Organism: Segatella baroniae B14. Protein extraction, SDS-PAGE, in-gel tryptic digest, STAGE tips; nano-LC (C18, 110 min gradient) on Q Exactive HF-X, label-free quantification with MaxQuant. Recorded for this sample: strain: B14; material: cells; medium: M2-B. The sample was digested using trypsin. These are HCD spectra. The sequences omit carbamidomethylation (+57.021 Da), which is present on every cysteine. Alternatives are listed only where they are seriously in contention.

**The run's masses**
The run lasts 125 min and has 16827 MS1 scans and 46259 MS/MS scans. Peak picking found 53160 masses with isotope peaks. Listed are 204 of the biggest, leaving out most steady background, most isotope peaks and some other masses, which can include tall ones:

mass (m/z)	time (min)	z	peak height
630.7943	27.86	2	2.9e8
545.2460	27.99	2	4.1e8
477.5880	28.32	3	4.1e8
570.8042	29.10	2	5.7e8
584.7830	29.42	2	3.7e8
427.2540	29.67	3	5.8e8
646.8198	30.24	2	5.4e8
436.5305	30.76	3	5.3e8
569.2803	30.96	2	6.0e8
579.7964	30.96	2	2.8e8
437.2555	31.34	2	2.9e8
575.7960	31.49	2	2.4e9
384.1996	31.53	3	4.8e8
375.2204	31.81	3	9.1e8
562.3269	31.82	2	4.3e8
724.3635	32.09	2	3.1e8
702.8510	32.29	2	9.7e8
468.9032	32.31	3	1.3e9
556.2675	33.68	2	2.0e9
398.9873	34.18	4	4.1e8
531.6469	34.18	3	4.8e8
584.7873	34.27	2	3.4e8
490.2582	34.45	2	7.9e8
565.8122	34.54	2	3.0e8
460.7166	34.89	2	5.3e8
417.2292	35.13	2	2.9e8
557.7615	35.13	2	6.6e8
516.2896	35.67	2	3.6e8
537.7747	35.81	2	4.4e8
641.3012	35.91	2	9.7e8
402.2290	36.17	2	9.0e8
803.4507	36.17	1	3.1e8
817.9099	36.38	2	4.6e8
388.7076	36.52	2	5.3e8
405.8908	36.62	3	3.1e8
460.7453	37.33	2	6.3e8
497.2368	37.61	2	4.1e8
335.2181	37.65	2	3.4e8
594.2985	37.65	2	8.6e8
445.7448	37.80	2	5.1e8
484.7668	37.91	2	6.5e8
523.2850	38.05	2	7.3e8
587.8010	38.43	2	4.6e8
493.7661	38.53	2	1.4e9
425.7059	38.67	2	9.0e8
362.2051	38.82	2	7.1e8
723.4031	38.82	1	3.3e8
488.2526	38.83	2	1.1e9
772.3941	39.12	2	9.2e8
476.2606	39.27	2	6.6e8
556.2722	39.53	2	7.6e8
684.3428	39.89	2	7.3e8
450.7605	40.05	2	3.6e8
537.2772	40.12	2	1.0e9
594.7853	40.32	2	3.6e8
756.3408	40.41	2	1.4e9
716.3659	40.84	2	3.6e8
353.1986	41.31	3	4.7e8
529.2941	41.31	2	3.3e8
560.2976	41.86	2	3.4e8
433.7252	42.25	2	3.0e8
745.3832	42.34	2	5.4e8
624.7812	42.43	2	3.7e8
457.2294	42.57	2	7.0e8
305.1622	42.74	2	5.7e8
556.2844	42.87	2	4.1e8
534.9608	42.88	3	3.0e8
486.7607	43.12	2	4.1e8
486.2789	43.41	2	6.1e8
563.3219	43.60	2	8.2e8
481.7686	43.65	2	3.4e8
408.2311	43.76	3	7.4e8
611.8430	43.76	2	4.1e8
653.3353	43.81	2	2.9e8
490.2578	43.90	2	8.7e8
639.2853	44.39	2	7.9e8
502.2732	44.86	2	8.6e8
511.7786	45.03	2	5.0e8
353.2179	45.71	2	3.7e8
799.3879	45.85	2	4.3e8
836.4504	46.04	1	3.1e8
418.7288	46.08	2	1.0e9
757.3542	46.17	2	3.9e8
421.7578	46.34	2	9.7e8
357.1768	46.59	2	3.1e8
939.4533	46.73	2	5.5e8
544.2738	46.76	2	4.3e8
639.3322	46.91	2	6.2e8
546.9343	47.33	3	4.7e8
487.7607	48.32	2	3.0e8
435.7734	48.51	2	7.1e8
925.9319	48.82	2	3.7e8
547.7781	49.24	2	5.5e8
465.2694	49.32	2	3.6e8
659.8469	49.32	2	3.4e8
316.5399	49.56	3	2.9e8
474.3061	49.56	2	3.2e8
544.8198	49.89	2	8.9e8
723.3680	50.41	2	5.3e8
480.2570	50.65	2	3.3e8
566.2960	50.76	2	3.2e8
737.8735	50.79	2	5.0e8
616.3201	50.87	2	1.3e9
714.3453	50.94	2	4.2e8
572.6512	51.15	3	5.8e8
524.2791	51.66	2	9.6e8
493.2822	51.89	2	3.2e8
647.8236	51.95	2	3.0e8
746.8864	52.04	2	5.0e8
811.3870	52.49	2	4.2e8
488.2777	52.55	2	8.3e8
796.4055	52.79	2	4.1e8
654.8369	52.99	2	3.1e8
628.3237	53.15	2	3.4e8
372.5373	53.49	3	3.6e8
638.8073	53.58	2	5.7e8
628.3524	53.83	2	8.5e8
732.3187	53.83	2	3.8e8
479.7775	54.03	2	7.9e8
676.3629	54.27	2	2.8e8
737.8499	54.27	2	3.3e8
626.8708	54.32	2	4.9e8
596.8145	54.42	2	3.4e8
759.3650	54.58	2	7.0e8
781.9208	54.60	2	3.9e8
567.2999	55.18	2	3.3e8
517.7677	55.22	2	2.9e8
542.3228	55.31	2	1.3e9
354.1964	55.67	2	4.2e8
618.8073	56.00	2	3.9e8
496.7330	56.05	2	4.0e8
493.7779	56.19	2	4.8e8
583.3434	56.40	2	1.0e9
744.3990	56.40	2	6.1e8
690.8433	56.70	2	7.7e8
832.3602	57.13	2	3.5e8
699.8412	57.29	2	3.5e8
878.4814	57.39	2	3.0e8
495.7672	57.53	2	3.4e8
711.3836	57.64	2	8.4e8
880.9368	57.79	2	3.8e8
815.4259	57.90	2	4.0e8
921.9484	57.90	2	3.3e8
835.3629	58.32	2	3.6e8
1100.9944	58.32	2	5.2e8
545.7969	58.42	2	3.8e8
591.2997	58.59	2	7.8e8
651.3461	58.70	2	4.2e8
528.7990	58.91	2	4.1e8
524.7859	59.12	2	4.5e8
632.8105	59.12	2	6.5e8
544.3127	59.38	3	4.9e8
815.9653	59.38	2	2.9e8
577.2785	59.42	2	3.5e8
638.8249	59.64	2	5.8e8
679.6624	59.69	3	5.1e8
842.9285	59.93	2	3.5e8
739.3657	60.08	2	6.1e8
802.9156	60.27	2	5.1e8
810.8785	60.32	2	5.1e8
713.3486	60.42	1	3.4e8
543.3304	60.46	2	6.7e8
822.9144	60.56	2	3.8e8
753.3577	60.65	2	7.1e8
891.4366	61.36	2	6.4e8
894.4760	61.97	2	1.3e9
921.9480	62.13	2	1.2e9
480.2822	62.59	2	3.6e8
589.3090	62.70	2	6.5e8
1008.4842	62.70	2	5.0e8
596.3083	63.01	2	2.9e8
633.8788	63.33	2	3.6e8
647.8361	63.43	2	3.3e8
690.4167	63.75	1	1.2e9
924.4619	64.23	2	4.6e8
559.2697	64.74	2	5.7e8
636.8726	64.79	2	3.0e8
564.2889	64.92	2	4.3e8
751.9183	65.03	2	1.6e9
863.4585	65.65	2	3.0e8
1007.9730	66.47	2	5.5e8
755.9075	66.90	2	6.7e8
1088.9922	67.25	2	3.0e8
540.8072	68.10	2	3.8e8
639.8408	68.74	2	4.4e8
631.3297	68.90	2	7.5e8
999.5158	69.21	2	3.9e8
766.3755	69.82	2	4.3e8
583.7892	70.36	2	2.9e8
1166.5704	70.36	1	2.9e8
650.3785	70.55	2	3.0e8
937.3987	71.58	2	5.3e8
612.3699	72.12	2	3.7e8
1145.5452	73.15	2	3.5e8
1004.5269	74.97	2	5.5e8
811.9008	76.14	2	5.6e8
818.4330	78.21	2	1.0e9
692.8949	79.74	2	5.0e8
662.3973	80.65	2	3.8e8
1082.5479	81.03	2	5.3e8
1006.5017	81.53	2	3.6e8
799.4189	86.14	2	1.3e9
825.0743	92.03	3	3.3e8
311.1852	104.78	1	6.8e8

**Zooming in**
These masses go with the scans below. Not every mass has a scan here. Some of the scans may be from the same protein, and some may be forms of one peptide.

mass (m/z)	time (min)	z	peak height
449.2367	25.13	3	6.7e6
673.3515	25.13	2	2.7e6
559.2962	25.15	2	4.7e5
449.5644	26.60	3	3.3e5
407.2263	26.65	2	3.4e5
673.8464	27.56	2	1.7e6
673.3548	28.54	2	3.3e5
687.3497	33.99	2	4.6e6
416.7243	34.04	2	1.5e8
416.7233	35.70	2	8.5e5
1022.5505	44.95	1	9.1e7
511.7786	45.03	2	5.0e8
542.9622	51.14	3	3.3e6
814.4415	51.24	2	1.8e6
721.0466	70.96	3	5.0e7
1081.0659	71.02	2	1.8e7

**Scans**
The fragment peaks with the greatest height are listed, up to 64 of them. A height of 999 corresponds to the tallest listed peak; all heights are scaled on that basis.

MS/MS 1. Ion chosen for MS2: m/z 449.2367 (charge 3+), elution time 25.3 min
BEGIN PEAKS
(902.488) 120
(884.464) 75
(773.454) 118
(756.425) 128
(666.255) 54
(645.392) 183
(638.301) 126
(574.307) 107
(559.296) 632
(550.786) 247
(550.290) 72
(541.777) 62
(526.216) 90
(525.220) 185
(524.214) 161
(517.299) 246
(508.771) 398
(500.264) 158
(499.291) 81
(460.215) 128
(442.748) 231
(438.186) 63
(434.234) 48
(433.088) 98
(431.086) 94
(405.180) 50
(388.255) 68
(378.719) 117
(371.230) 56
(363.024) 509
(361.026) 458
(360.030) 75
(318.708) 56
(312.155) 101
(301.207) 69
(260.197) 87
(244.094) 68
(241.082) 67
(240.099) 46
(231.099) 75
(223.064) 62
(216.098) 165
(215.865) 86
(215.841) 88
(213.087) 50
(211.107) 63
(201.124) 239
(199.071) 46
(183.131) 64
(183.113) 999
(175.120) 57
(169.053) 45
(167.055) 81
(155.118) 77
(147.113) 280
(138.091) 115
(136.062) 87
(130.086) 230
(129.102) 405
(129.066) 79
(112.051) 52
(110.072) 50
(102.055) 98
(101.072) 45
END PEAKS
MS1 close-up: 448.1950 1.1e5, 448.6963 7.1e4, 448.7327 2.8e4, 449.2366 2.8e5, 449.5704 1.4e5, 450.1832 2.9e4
Possible sequences:
#1 EVTNEQKEQLK | firm, 99%
Source protein: Probable periplasmic serine endoprotease DegP-like (htrA, D8DWJ3, Segatella baroniae)
Peak labels: imm. Q at 101.07, a1 at 102.06, y1-H2O at 129.10, y1-NH3 at 130.09, y1 at 147.11, a2 at 201.12, b2-H2O at 211.11, TN internal at 216.10, NE internal at 244.09, y2 at 260.20, b3-H2O at 312.16, y3-NH3 at 371.23, y6-NH3++ at 378.72, y3 at 388.26, y7-H2O++ at 442.75, y4-H2O at 499.29, y4-NH3 at 500.26, y8++ at 508.77, y4 at 517.30, y9-H2O++ at 550.29, y9-NH3++ at 550.79, y9++ at 559.30, y5 at 645.39, y6-NH3 at 756.43, y6 at 773.45, y7 at 902.49

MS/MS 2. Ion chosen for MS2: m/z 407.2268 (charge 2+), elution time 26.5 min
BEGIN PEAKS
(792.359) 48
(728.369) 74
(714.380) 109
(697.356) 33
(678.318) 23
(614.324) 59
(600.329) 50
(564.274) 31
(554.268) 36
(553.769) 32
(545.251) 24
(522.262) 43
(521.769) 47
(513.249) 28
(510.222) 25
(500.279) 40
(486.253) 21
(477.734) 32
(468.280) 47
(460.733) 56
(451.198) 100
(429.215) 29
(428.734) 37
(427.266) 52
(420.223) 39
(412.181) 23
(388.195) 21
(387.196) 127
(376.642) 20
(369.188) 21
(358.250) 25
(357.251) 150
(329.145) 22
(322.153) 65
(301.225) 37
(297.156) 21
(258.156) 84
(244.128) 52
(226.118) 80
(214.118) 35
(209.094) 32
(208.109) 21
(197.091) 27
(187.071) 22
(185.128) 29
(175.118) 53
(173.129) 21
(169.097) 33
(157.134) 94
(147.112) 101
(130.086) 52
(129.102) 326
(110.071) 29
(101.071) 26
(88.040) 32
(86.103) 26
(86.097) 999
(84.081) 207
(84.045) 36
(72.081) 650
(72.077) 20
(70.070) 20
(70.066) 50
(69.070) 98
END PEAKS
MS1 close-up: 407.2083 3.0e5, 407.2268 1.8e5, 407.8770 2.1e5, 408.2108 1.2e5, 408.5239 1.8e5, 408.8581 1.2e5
Possible sequences:
#1 VNDQPIK | firm, 99%
Source protein: Probable periplasmic serine endoprotease DegP-like (htrA, D8DWJ3, Segatella baroniae)
Peak labels: imm. P at 70.07, imm. V at 72.08, imm. Q-NH3 at 84.05, imm. K-NH3 at 84.08, imm. L/I at 86.10, imm. D at 88.04, imm. Q at 101.07, y1-H2O at 129.10, y1-NH3 at 130.09, y1 at 147.11, b2-NH3 at 197.09, b2 at 214.12, QP internal at 226.12, b3 at 329.15, y3 at 357.25, y4-NH3 at 468.28, b5 at 554.27, y5 at 600.33, y6-NH3 at 697.36, y6 at 714.38

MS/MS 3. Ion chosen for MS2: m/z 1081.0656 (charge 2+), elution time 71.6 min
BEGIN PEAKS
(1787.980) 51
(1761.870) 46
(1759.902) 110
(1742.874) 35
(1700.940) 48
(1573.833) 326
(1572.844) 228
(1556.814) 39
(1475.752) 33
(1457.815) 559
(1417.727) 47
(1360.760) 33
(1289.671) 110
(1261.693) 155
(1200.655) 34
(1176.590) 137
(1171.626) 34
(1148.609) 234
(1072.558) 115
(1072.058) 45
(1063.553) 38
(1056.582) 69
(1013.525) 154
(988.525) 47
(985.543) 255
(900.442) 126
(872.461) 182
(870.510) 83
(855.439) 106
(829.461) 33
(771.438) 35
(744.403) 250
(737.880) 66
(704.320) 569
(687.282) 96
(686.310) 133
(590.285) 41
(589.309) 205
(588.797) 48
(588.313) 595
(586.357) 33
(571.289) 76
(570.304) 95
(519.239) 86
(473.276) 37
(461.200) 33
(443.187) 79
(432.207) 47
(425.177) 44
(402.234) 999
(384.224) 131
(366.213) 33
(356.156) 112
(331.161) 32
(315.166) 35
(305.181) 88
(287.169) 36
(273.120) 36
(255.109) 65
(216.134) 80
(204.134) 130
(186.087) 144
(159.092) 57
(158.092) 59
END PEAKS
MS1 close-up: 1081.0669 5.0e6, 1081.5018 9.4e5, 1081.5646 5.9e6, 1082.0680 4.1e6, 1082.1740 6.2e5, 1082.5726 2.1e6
Possible sequences:
#1 NASTSKDPVLYIQGVWPTGK | firm, 99%
Source protein: Probable periplasmic serine endoprotease DegP-like (htrA, D8DWJ3, Segatella baroniae)
Peak labels: a2 at 158.09, imm. W at 159.09, b2 at 186.09, y2 at 204.13, SK internal at 216.13, b3-H2O at 255.11, b3 at 273.12, y3-H2O at 287.17, y3 at 305.18, SKD internal at 331.16, b4-H2O at 356.16, y4-H2O at 384.22, y4 at 402.23, TSKD internal at 432.21, b5-H2O at 443.19, b5 at 461.20, PVLY internal at 473.28, y5-H2O at 570.30, b6-H2O at 571.29, PVLYI internal at 586.36, y5 at 588.31, b11++ at 588.80, b7-H2O at 686.31, b7 at 704.32, b14++ at 737.88, y7 at 744.40, y8-NH3 at 855.44, y8 at 872.46, b9 at 900.44, y9 at 985.54, y18++ at 988.53, b10 at 1013.53, prec-H2O++ at 1072.06, prec-NH3++ at 1072.56, y10 at 1148.61, b11 at 1176.59, y11 at 1261.69, b12 at 1289.67, y12 at 1360.76, b13 at 1417.73, y13 at 1457.82, y14 at 1572.84, b15 at 1573.83, y15 at 1700.94, b16-NH3 at 1742.87, b16 at 1759.90, y16 at 1787.98

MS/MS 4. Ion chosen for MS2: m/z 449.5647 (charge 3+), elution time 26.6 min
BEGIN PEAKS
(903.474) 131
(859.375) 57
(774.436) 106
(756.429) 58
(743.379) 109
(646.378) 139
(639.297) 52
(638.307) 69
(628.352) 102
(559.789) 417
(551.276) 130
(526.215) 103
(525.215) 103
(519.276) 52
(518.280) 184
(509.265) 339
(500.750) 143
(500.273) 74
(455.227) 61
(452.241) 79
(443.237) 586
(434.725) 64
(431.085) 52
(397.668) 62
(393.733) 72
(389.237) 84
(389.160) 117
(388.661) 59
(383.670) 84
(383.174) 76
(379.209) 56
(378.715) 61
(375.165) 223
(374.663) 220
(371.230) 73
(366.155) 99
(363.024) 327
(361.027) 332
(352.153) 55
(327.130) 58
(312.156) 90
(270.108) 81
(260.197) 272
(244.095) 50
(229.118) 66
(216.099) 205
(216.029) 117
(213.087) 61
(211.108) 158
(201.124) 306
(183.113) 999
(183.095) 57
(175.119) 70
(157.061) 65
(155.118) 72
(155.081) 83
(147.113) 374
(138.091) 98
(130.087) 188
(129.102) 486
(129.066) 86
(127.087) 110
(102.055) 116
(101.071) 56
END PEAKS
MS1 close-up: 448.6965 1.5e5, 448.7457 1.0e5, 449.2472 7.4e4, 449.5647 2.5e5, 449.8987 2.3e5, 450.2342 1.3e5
Relative to scan 1, this peptide measures about 0.98 Da heavier. The peaks in common include scan 1's y1 and y2. Moved by the same mass: scan 1's y3 to 389.24, y4 to 518.28, y5 to 646.38, y6 to 774.44, y7 to 903.47.
Possible sequences:
#1 EVTNEQKEQ(deam)LK | firm, 99%
Source protein: Probable periplasmic serine endoprotease DegP-like (htrA, D8DWJ3, Segatella baroniae)
Peak labels: imm. Q at 101.07, a1 at 102.06, y1-H2O at 129.10, y1-NH3 at 130.09, y1 at 147.11, a2 at 201.12, b2-H2O at 211.11, TN internal at 216.10, b2 at 229.12, y2 at 260.20, b3-H2O at 312.16, y3-H2O at 371.23, y6-H2O++ at 378.72, y6-NH3++ at 379.21, y3 at 389.24, y7-H2O++ at 443.24, y7++ at 452.24, y4-H2O at 500.27, y8-NH3++ at 500.75, y8++ at 509.27, y4 at 518.28, y9-NH3++ at 551.28, y9++ at 559.79, y5 at 646.38, y6-H2O at 756.43, y6 at 774.44, y7 at 903.47

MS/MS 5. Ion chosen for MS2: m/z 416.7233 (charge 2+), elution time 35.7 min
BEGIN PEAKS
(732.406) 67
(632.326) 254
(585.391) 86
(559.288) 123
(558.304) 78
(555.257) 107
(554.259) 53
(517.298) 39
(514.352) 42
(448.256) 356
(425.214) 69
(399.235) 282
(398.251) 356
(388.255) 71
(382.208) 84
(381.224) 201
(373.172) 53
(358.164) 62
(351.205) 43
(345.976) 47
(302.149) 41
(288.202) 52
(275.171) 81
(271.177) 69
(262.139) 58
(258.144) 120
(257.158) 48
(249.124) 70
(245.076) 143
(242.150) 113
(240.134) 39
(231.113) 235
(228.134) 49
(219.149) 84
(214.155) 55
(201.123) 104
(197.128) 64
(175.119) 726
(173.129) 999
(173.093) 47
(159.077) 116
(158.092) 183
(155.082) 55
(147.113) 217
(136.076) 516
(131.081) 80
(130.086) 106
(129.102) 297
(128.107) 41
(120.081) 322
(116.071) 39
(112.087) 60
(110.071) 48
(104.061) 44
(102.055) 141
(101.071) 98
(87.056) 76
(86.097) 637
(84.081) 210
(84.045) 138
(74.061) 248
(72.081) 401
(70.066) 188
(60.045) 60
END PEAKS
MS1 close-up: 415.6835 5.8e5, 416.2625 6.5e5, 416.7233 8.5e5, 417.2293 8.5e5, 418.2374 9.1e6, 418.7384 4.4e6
Possible sequences:
#1 SIDELQK | firm, 99%
Source protein: Probable periplasmic serine endoprotease DegP-like (htrA, D8DWJ3, Segatella baroniae)
Peak labels: a1 at 60.05, imm. E-H2O at 84.05, imm. K-NH3 at 84.08, imm. L/I at 86.10, imm. Q at 101.07, imm. E at 102.06, y1-H2O at 129.10, y1-NH3 at 130.09, y1 at 147.11, a2 at 173.13, b2 at 201.12, y2-NH3 at 258.14, y2 at 275.17, IDE internal at 358.16, y3 at 388.26, y4 at 517.30, y5 at 632.33

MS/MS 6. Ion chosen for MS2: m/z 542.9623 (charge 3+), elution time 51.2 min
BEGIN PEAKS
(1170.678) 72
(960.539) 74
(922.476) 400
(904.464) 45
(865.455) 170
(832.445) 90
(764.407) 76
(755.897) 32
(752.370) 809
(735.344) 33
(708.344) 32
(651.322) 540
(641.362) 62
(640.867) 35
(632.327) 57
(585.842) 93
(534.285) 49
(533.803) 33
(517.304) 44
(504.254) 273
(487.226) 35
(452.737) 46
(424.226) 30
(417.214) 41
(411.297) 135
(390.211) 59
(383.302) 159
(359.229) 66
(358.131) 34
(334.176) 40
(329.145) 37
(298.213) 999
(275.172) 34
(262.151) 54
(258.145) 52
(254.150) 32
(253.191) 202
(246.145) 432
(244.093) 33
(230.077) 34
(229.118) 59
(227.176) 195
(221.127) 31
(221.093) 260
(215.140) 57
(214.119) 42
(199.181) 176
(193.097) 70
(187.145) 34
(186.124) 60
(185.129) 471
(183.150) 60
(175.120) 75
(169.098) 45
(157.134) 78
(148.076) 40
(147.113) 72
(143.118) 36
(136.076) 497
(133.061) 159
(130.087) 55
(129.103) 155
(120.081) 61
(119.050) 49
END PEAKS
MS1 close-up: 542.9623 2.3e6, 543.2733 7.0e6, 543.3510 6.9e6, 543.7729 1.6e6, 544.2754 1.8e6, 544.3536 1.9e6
Against scan 5, this peptide measures about 794.43 Da heavier. The peaks in common include that scan's y1, y2, y4 and y5.
Possible sequences:
#1 VNDQPIKSIDELQK | good, 90%
Source protein: Probable periplasmic serine endoprotease DegP-like (htrA, D8DWJ3, Segatella baroniae)
Peak labels: y1-H2O at 129.10, y1-NH3 at 130.09, y1 at 147.11, a2 at 186.12, b2 at 214.12, y2-NH3 at 258.15, y2 at 275.17, b3 at 329.15, y4 at 517.30, y10++ at 585.84, y5 at 632.33, y11-H2O++ at 640.87, y11-NH3++ at 641.36, y13-NH3++ at 755.90, y13++ at 764.41, y7 at 832.45, y8 at 960.54, y10 at 1170.68
Probable second peptide in the scan: YGLTFNQSR (2+, m/z 543.27): y1 at 175.12, b2 at 221.09, y2 at 262.15, b3 at 334.18, y3 at 390.21, y4 at 504.25, y5 at 651.32, y6 at 752.37, y7 at 865.46, y8 at 922.48

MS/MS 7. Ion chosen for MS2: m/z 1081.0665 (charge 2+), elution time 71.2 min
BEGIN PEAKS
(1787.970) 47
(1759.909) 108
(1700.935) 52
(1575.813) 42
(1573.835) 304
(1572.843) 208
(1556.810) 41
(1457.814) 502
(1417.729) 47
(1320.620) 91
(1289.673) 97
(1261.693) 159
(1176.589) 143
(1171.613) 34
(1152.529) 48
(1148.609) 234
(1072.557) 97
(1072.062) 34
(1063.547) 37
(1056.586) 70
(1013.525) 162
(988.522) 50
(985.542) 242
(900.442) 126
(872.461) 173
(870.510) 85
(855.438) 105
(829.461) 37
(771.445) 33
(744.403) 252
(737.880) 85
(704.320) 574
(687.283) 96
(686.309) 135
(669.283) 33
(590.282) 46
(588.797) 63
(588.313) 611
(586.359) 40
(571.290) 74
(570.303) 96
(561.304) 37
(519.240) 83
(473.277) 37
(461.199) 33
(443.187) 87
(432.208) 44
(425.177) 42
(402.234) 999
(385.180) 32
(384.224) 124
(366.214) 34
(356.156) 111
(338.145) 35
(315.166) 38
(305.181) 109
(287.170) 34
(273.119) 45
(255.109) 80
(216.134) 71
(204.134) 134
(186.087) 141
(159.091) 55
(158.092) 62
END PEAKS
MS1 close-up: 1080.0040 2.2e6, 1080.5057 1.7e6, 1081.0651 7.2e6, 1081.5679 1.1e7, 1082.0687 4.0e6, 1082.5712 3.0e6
The same precursor as scan 3 and at about the same time. Shared peaks include that scan's y9, y10, y11, y13, y14, y15, y16 and y18++.
Possible sequences:
#1 NASTSKDPVLYIQGVWPTGK | firm, 99%
Source protein: Probable periplasmic serine endoprotease DegP-like (htrA, D8DWJ3, Segatella baroniae)
Peak labels: a2 at 158.09, imm. W at 159.09, b2 at 186.09, y2 at 204.13, SK internal at 216.13, b3-H2O at 255.11, b3 at 273.12, y3-H2O at 287.17, y3 at 305.18, b4-H2O at 356.16, y4-H2O at 384.22, y4 at 402.23, TSKD internal at 432.21, b5-H2O at 443.19, b5 at 461.20, PVLY internal at 473.28, y5-H2O at 570.30, PVLYI internal at 586.36, y5 at 588.31, b11++ at 588.80, b7-H2O at 686.31, b7 at 704.32, b14++ at 737.88, y7 at 744.40, y8-NH3 at 855.44, y8 at 872.46, b9 at 900.44, y9 at 985.54, y18++ at 988.52, b10 at 1013.53, prec-H2O++ at 1072.06, prec-NH3++ at 1072.56, y10 at 1148.61, b11 at 1176.59, y11 at 1261.69, b12 at 1289.67, b13 at 1417.73, y13 at 1457.81, y14 at 1572.84, y14 isotope at 1573.84, y15 at 1700.94, b16 at 1759.91, y16 at 1787.97

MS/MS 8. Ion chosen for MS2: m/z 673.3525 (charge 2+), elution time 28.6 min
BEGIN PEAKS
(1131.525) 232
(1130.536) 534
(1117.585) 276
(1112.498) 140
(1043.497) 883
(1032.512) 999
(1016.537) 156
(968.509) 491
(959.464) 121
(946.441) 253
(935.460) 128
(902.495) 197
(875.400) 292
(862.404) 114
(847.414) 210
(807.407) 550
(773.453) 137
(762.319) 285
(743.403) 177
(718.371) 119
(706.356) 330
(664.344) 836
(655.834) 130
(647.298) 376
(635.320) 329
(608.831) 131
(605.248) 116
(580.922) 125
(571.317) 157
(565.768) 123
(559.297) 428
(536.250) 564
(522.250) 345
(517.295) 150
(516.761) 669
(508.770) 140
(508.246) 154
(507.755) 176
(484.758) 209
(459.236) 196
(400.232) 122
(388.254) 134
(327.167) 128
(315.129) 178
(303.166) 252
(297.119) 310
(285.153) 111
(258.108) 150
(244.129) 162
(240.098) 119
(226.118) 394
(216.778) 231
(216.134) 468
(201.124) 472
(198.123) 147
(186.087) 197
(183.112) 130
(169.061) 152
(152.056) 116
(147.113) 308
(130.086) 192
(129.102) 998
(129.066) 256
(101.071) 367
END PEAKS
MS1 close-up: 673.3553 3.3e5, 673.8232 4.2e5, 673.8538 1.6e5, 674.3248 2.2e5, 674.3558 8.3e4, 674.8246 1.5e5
Same neutral mass as scan 1, in a different charge state, but 3 min later. Shared peaks include scan 1's y1, y3, y4, y6, y7, y8++ and y9++.
Possible sequences:
#1 EVTNEQKEQLK | firm, 99%
Source protein: Probable periplasmic serine endoprotease DegP-like (htrA, D8DWJ3, Segatella baroniae)
Peak labels: imm. Q at 101.07, y1-H2O at 129.10, y1-NH3 at 130.09, y1 at 147.11, a2 at 201.12, y3 at 388.25, y8++ at 508.77, y4 at 517.30, y9++ at 559.30, y10++ at 608.83, prec-H2O++ at 664.34, y6 at 773.45, y7 at 902.50, y8 at 1016.54, y9 at 1117.59
Probable second peptide in the scan: EGQPQTAVGAM(ox)NK (2+, m/z 673.82): b3 at 315.13, y5 at 536.25, y6 at 635.32, y7 at 706.36, y8 at 807.41, y9 at 935.46, y10 at 1032.51

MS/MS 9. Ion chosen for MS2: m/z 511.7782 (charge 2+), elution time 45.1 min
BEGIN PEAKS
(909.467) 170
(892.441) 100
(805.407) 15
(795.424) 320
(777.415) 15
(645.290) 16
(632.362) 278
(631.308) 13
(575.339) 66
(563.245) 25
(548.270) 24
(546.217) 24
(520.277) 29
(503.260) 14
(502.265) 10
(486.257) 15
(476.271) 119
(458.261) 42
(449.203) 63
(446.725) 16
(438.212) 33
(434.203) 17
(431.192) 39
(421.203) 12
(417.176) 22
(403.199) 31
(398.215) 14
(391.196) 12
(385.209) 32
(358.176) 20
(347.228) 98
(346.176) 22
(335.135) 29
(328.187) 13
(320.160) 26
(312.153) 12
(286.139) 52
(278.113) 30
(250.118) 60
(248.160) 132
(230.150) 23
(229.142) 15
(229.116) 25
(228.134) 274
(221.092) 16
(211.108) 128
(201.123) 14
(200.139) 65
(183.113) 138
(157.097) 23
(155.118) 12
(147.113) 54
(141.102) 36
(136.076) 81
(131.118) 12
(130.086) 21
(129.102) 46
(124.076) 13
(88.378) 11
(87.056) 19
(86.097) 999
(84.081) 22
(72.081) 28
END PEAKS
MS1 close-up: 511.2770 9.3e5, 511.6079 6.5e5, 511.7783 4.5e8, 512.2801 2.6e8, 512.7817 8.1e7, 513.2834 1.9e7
Possible sequences:
#1 INYGVEVTK | firm, 99%
Source protein: Probable periplasmic serine endoprotease DegP-like (htrA, D8DWJ3, Segatella baroniae)
Peak labels: imm. V at 72.08, imm. K-NH3 at 84.08, imm. L/I at 86.10, imm. N at 87.06, y1-H2O at 129.10, y1-NH3 at 130.09, imm. Y at 136.08, y1 at 147.11, GV internal at 157.10, VT-H2O internal at 183.11, a2 at 200.14, VT internal at 201.12, b2-NH3 at 211.11, YG internal at 221.09, b2 at 228.13, y2-H2O at 230.15, y2 at 248.16, NY-CO internal at 250.12, NY internal at 278.11, GVE internal at 286.14, YGV internal at 320.16, VEV internal at 328.19, NYG internal at 335.14, y3 at 347.23, GVEV internal at 385.21, b3 at 391.20, y7++ at 398.22, b4-NH3 at 431.19, NYGV internal at 434.20, y8-NH3++ at 446.73, YGVE internal at 449.20, y4-H2O at 458.26, y4 at 476.27, y5 at 575.34, y6 at 632.36, y7-H2O at 777.42, y7 at 795.42, y8-NH3 at 892.44, y8 at 909.47

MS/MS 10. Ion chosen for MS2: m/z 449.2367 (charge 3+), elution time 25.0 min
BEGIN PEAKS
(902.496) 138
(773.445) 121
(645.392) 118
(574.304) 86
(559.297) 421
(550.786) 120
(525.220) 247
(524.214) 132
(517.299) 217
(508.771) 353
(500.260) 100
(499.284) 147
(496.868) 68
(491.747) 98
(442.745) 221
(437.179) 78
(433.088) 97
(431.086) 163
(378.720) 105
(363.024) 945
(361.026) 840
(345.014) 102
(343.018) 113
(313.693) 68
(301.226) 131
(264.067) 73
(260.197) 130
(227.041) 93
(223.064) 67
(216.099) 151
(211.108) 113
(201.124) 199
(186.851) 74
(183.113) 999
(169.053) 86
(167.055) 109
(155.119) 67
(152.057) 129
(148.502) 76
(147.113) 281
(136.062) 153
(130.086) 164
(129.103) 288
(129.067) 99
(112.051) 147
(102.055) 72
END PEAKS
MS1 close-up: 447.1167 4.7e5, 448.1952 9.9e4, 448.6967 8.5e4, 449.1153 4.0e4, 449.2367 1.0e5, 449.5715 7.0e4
The same precursor as scan 1 and at about the same time. The peaks in common include that scan's y1, y2, y4, y5, y6, y7, y8++ and y9++.
Possible sequences:
#1 EVTNEQKEQLK | firm, 99%
Source protein: Probable periplasmic serine endoprotease DegP-like (htrA, D8DWJ3, Segatella baroniae)
Peak labels: a1 at 102.06, y1-H2O at 129.10, y1-NH3 at 130.09, y1 at 147.11, a2 at 201.12, b2-H2O at 211.11, y2 at 260.20, y6-NH3++ at 378.72, y7-H2O++ at 442.75, y4-H2O at 499.28, y8-NH3++ at 500.26, y8++ at 508.77, y4 at 517.30, y9-NH3++ at 550.79, y9++ at 559.30, y5 at 645.39, y6 at 773.45, y7 at 902.50

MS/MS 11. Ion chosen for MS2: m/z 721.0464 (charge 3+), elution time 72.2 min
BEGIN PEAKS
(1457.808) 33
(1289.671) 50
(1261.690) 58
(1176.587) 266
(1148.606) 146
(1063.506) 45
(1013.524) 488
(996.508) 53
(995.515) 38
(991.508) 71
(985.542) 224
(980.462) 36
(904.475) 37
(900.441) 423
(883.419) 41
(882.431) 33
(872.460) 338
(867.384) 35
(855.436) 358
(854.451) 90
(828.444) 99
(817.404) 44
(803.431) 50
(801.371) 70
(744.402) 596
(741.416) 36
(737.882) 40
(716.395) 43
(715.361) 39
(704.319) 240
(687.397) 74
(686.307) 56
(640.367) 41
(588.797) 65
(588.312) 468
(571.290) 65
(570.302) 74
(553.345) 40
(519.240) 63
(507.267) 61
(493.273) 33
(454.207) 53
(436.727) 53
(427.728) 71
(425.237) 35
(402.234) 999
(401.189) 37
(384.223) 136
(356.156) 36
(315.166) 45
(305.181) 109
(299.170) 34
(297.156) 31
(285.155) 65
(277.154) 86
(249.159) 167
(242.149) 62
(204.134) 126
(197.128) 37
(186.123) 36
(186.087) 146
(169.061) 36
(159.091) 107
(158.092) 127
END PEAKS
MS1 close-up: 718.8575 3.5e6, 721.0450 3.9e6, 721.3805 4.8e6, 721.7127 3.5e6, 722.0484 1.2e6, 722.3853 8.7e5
Same neutral mass as scan 3, at another charge. The peaks in common include scan 3's y4, y5, y7, y8, y9, y10, y11 and y13.
Possible sequences:
#1 NASTSKDPVLYIQGVWPTGK | firm, 99%
Source protein: Probable periplasmic serine endoprotease DegP-like (htrA, D8DWJ3, Segatella baroniae)
Peak labels: a2 at 158.09, imm. W at 159.09, b2-NH3 at 169.06, b2 at 186.09, y2-H2O at 186.12, PV internal at 197.13, y2 at 204.13, IQ internal at 242.15, LY-CO internal at 249.16, LY internal at 277.15, QGV internal at 285.16, IQG internal at 299.17, y3 at 305.18, b4-H2O at 356.16, y4-H2O at 384.22, b8++ at 401.19, y4 at 402.23, DPVL internal at 425.24, y8-H2O++ at 427.73, y9++ at 493.27, b10++ at 507.27, y5-H2O at 570.30, y5 at 588.31, b11++ at 588.80, b7-H2O at 686.31, b7 at 704.32, b14++ at 737.88, y7 at 744.40, b8 at 801.37, y8-H2O at 854.45, y8-NH3 at 855.44, y8 at 872.46, b9-H2O at 882.43, b9-NH3 at 883.42, b9 at 900.44, y9 at 985.54, b10-H2O at 995.52, b10 at 1013.52, y10 at 1148.61, b11 at 1176.59, y11 at 1261.69, b12 at 1289.67, y13 at 1457.81

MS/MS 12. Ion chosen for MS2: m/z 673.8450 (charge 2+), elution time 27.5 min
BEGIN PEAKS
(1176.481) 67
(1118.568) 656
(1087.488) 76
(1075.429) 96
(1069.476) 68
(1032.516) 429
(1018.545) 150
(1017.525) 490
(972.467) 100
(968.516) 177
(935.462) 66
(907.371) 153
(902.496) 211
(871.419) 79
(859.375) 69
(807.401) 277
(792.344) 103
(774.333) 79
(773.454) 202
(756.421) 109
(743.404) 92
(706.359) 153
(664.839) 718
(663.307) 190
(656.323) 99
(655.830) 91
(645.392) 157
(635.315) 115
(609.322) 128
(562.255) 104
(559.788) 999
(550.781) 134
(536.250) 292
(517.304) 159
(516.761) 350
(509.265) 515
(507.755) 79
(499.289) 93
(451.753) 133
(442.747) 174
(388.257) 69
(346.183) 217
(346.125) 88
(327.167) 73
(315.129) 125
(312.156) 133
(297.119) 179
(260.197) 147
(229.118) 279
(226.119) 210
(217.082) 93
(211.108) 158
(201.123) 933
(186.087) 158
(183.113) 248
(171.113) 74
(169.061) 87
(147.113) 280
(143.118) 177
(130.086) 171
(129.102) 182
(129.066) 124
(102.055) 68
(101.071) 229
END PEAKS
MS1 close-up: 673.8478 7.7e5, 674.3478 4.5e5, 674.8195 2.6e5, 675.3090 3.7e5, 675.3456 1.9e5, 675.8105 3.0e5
Same neutral mass as scan 4, in a different charge state. A modification may sit on another residue here, which would move the fragments between the two sites. Shared peaks include that scan's b2, y1, y2, y8++ and y9++.
Possible sequences:
#1 EVTN(deam)EQKEQLK | firm, 99%
Source protein: Probable periplasmic serine endoprotease DegP-like (htrA, D8DWJ3, Segatella baroniae)
Peak labels: imm. Q at 101.07, a1 at 102.06, y1-H2O at 129.10, y1-NH3 at 130.09, y1 at 147.11, a2 at 201.12, b2-H2O at 211.11, TN(deam) internal at 217.08, b2 at 229.12, y2 at 260.20, b3-H2O at 312.16, TN(deam)E internal at 346.13, y3 at 388.26, y7-H2O++ at 442.75, y7++ at 451.75, y4-H2O at 499.29, y8++ at 509.27, y4 at 517.30, y9-H2O++ at 550.78, y9++ at 559.79, y10++ at 609.32, y5 at 645.39, prec-H2O++ at 664.84, y6-NH3 at 756.42, y6 at 773.45, y7 at 902.50, y8 at 1017.53, b9-H2O at 1069.48, b9 at 1087.49, y9 at 1118.57

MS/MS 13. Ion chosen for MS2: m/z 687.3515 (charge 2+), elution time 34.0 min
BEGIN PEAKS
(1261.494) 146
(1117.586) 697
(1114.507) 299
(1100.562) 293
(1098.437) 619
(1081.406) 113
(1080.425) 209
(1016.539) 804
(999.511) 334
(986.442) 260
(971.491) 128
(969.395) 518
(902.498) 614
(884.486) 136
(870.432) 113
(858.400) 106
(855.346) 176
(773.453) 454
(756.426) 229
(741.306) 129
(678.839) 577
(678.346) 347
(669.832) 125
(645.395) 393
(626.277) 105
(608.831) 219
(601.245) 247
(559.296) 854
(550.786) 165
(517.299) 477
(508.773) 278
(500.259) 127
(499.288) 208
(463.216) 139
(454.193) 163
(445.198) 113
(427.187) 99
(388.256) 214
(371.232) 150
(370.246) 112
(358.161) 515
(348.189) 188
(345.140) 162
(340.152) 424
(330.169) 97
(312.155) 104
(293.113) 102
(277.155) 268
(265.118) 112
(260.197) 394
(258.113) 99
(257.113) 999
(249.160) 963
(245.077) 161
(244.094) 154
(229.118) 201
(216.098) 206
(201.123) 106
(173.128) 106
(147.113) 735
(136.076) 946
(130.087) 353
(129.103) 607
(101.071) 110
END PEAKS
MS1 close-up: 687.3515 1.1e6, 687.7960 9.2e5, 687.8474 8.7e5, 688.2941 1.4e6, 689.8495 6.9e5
Compared with scan 8, the neutral mass is about 28.00 Da heavier. The peaks in common include that scan's y4, y6, y7, y8, y8++, y9, y9++ and y10++.
Possible sequences:
#1 (fo)-EVTNEQKEQLK | good, 90%
Source protein: Probable periplasmic serine endoprotease DegP-like (htrA, D8DWJ3, Segatella baroniae)
Peak labels: imm. Q at 101.07, y1-H2O at 129.10, y1-NH3 at 130.09, y1 at 147.11, VT-CO internal at 173.13, VT internal at 201.12, TN internal at 216.10, a2 at 229.12, NE internal at 244.09, b2 at 257.11, y2 at 260.20, a3 at 330.17, b3-H2O at 340.15, TNE internal at 345.14, b3 at 358.16, y3-H2O at 370.25, y3-NH3 at 371.23, y3 at 388.26, b4-H2O at 454.19, y4-H2O at 499.29, y8-NH3++ at 500.26, y8++ at 508.77, y4 at 517.30, y9-NH3++ at 550.79, y9++ at 559.30, b5 at 601.25, y10++ at 608.83, y5 at 645.40, prec-H2O++ at 678.35, prec-NH3++ at 678.84, y6-NH3 at 756.43, y6 at 773.45, y7-H2O at 884.49, y7 at 902.50, b8 at 986.44, y8-NH3 at 999.51, y8 at 1016.54, y9-NH3 at 1100.56, b9 at 1114.51, y9 at 1117.59

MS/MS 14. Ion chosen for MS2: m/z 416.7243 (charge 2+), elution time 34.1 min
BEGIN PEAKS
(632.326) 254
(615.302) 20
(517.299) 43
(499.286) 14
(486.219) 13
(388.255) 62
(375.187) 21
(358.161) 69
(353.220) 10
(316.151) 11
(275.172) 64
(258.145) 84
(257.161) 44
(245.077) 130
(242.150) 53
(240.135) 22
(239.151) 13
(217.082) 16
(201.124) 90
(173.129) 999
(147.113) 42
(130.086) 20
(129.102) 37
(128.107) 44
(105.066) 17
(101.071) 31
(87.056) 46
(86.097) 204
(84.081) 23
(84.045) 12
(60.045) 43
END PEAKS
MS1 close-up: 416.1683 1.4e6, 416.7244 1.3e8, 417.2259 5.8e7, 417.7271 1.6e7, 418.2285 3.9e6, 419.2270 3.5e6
The same precursor as scan 5, but 2 min earlier. Recurring here: that scan's b2, y1, y2, y3, y4 and y5.
Possible sequences:
#1 SIDELQK | firm, 99%
Source protein: Probable periplasmic serine endoprotease DegP-like (htrA, D8DWJ3, Segatella baroniae)
Peak labels: a1 at 60.05, imm. E-H2O at 84.05, imm. K-NH3 at 84.08, imm. L/I at 86.10, imm. Q at 101.07, y1-H2O at 129.10, y1-NH3 at 130.09, y1 at 147.11, a2 at 173.13, b2 at 201.12, DE-CO internal at 217.08, LQ internal at 242.15, DE internal at 245.08, y2-H2O at 257.16, y2-NH3 at 258.15, y2 at 275.17, b3 at 316.15, IDE internal at 358.16, y3 at 388.26, DELQ internal at 486.22, y4-H2O at 499.29, y4 at 517.30, y5-NH3 at 615.30, y5 at 632.33

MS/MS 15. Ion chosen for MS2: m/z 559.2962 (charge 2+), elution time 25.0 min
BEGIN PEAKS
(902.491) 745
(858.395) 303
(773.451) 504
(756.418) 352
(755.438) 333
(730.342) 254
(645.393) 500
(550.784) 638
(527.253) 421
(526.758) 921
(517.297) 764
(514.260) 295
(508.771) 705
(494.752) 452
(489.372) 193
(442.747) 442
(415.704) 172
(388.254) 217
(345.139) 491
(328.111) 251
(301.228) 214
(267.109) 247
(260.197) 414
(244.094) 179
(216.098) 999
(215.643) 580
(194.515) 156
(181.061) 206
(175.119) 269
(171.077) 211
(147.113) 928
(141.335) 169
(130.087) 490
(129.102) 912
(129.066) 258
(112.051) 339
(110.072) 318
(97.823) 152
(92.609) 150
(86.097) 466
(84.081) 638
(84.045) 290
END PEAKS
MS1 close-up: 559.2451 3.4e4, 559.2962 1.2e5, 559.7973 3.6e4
Against scan 1, the neutral mass is about 228.11 Da lighter. The two peak together, so the shorter may have broken off the longer in the ion source. Recurring here: that scan's y1, y2, y3, y4, y5, y6, y7 and y8++.
Possible sequences:
#1 TNEQKEQLK | firm, 99%
Source protein: Probable periplasmic serine endoprotease DegP-like (htrA, D8DWJ3, Segatella baroniae)
Peak labels: imm. E-H2O at 84.05, imm. K-NH3 at 84.08, imm. L/I at 86.10, y1-H2O at 129.10, y1-NH3 at 130.09, y1 at 147.11, b2 at 216.10, NE internal at 244.09, y2 at 260.20, b3-NH3 at 328.11, b3 at 345.14, y3 at 388.25, y7-H2O++ at 442.75, y8++ at 508.77, QKEQ internal at 514.26, y4 at 517.30, prec-NH3++ at 550.78, y5 at 645.39, b6 at 730.34, y6-H2O at 755.44, y6-NH3 at 756.42, y6 at 773.45, b7 at 858.40, y7 at 902.49

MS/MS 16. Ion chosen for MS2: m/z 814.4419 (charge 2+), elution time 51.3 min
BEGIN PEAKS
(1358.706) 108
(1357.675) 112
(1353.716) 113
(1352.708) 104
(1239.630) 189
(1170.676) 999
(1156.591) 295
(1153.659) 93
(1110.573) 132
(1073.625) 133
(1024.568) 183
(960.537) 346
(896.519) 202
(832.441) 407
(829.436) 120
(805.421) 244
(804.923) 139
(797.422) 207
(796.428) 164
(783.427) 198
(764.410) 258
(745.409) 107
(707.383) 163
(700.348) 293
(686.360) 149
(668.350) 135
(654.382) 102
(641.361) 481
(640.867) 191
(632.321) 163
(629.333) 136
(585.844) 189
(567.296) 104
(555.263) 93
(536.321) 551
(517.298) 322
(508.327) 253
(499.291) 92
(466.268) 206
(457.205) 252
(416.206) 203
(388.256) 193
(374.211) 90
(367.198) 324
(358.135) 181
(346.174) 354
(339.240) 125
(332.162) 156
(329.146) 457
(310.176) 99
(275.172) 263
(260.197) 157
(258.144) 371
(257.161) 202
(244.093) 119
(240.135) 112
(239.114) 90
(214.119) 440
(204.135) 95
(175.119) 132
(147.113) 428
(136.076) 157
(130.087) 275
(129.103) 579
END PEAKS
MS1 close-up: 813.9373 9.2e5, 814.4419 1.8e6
Possible sequences:
#1 VNDQPIKSIDELQK picked at isotope +1 | firm, 99%
Source protein: Probable periplasmic serine endoprotease DegP-like (htrA, D8DWJ3, Segatella baroniae)
Peak labels: y1-H2O at 129.10, y1-NH3 at 130.09, y1 at 147.11, b2 at 214.12, DQ internal at 244.09, y2-H2O at 257.16, y2-NH3 at 258.14, y2 at 275.17, b3 at 329.15, PIK internal at 339.24, NDQ internal at 358.14, y3 at 388.26, b4 at 457.21, y4-H2O at 499.29, y4 at 517.30, y10++ at 585.84, y5 at 632.32, y11-H2O++ at 640.87, y11-NH3++ at 641.36, PIKSID internal at 654.38, b12-NH3++ at 668.35, y12++ at 707.38, y6 at 745.41, y13++ at 764.41, prec-NH3++ at 805.42, y7 at 832.44, y8 at 960.54, y9 at 1073.63, b10 at 1110.57, y10 at 1170.68, b11 at 1239.63, b12 at 1352.71, b12 isotope at 1353.72

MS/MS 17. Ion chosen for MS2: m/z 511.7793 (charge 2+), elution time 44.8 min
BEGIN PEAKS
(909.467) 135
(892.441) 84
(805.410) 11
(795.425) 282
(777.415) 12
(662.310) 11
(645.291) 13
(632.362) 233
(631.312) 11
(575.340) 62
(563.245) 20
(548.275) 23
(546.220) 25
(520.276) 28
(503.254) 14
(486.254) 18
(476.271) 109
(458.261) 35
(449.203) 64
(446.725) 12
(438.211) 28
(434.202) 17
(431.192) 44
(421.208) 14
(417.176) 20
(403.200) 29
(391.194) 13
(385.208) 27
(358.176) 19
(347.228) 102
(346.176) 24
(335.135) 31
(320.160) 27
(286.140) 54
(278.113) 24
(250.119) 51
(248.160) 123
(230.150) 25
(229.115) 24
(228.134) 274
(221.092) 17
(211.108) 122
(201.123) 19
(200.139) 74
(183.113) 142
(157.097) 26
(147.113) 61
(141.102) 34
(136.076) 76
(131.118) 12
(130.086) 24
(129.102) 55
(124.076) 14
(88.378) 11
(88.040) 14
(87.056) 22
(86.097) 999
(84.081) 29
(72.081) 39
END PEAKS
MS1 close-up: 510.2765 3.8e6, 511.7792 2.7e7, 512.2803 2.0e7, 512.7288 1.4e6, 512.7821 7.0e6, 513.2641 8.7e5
Same precursor as scan 9 and at about the same time. The peaks in common include that scan's y1, y2, y3, y4, y5, y6, y7 and y8.
Possible sequences:
#1 INYGVEVTK | firm, 99%
Source protein: Probable periplasmic serine endoprotease DegP-like (htrA, D8DWJ3, Segatella baroniae)
Peak labels: imm. V at 72.08, imm. K-NH3 at 84.08, imm. L/I at 86.10, imm. N at 87.06, y1-H2O at 129.10, y1-NH3 at 130.09, imm. Y at 136.08, y1 at 147.11, GV internal at 157.10, VT-H2O internal at 183.11, a2 at 200.14, VT internal at 201.12, b2-NH3 at 211.11, YG internal at 221.09, b2 at 228.13, y2-H2O at 230.15, y2 at 248.16, NY-CO internal at 250.12, NY internal at 278.11, GVE internal at 286.14, YGV internal at 320.16, NYG internal at 335.14, y3 at 347.23, GVEV internal at 385.21, b3 at 391.19, b4-NH3 at 431.19, NYGV internal at 434.20, y8-NH3++ at 446.73, YGVE internal at 449.20, y4-H2O at 458.26, y4 at 476.27, y5 at 575.34, y6 at 632.36, y7-H2O at 777.42, y7 at 795.43, y8-NH3 at 892.44, y8 at 909.47

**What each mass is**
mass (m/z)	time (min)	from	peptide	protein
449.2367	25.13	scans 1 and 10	EVTNEQKEQLK	htrA
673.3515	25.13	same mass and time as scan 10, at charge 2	EVTNEQKEQLK	htrA
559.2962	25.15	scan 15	TNEQKEQLK	htrA
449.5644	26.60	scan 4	EVTNEQKEQ(deam)LK	htrA
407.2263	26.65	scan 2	VNDQPIK	htrA
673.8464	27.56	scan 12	EVTN(deam)EQKEQLK	htrA
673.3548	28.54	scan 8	EVTNEQKEQLK	htrA
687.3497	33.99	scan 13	(fo)-EVTNEQKEQLK	htrA
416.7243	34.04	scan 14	SIDELQK	htrA
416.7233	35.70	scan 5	SIDELQK	htrA
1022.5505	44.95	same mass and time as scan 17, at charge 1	INYGVEVTK	htrA
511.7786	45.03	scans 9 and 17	INYGVEVTK	htrA
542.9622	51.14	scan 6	VNDQPIKSIDELQK	htrA
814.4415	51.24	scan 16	VNDQPIKSIDELQK picked at isotope +1	htrA
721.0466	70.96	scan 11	NASTSKDPVLYIQGVWPTGK	htrA
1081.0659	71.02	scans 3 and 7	NASTSKDPVLYIQGVWPTGK	htrA

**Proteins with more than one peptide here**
- Scans 1, 2, 3, 4, 5, 6, 7, 8, 9, 10, 11, 12, 13, 14, 15, 16 and 17: 7 peptides of Probable periplasmic serine endoprotease DegP-like (htrA, D8DWJ3, Segatella baroniae). These scans cover residues 406-425, 445-458 and 462-481 of its 492 residues.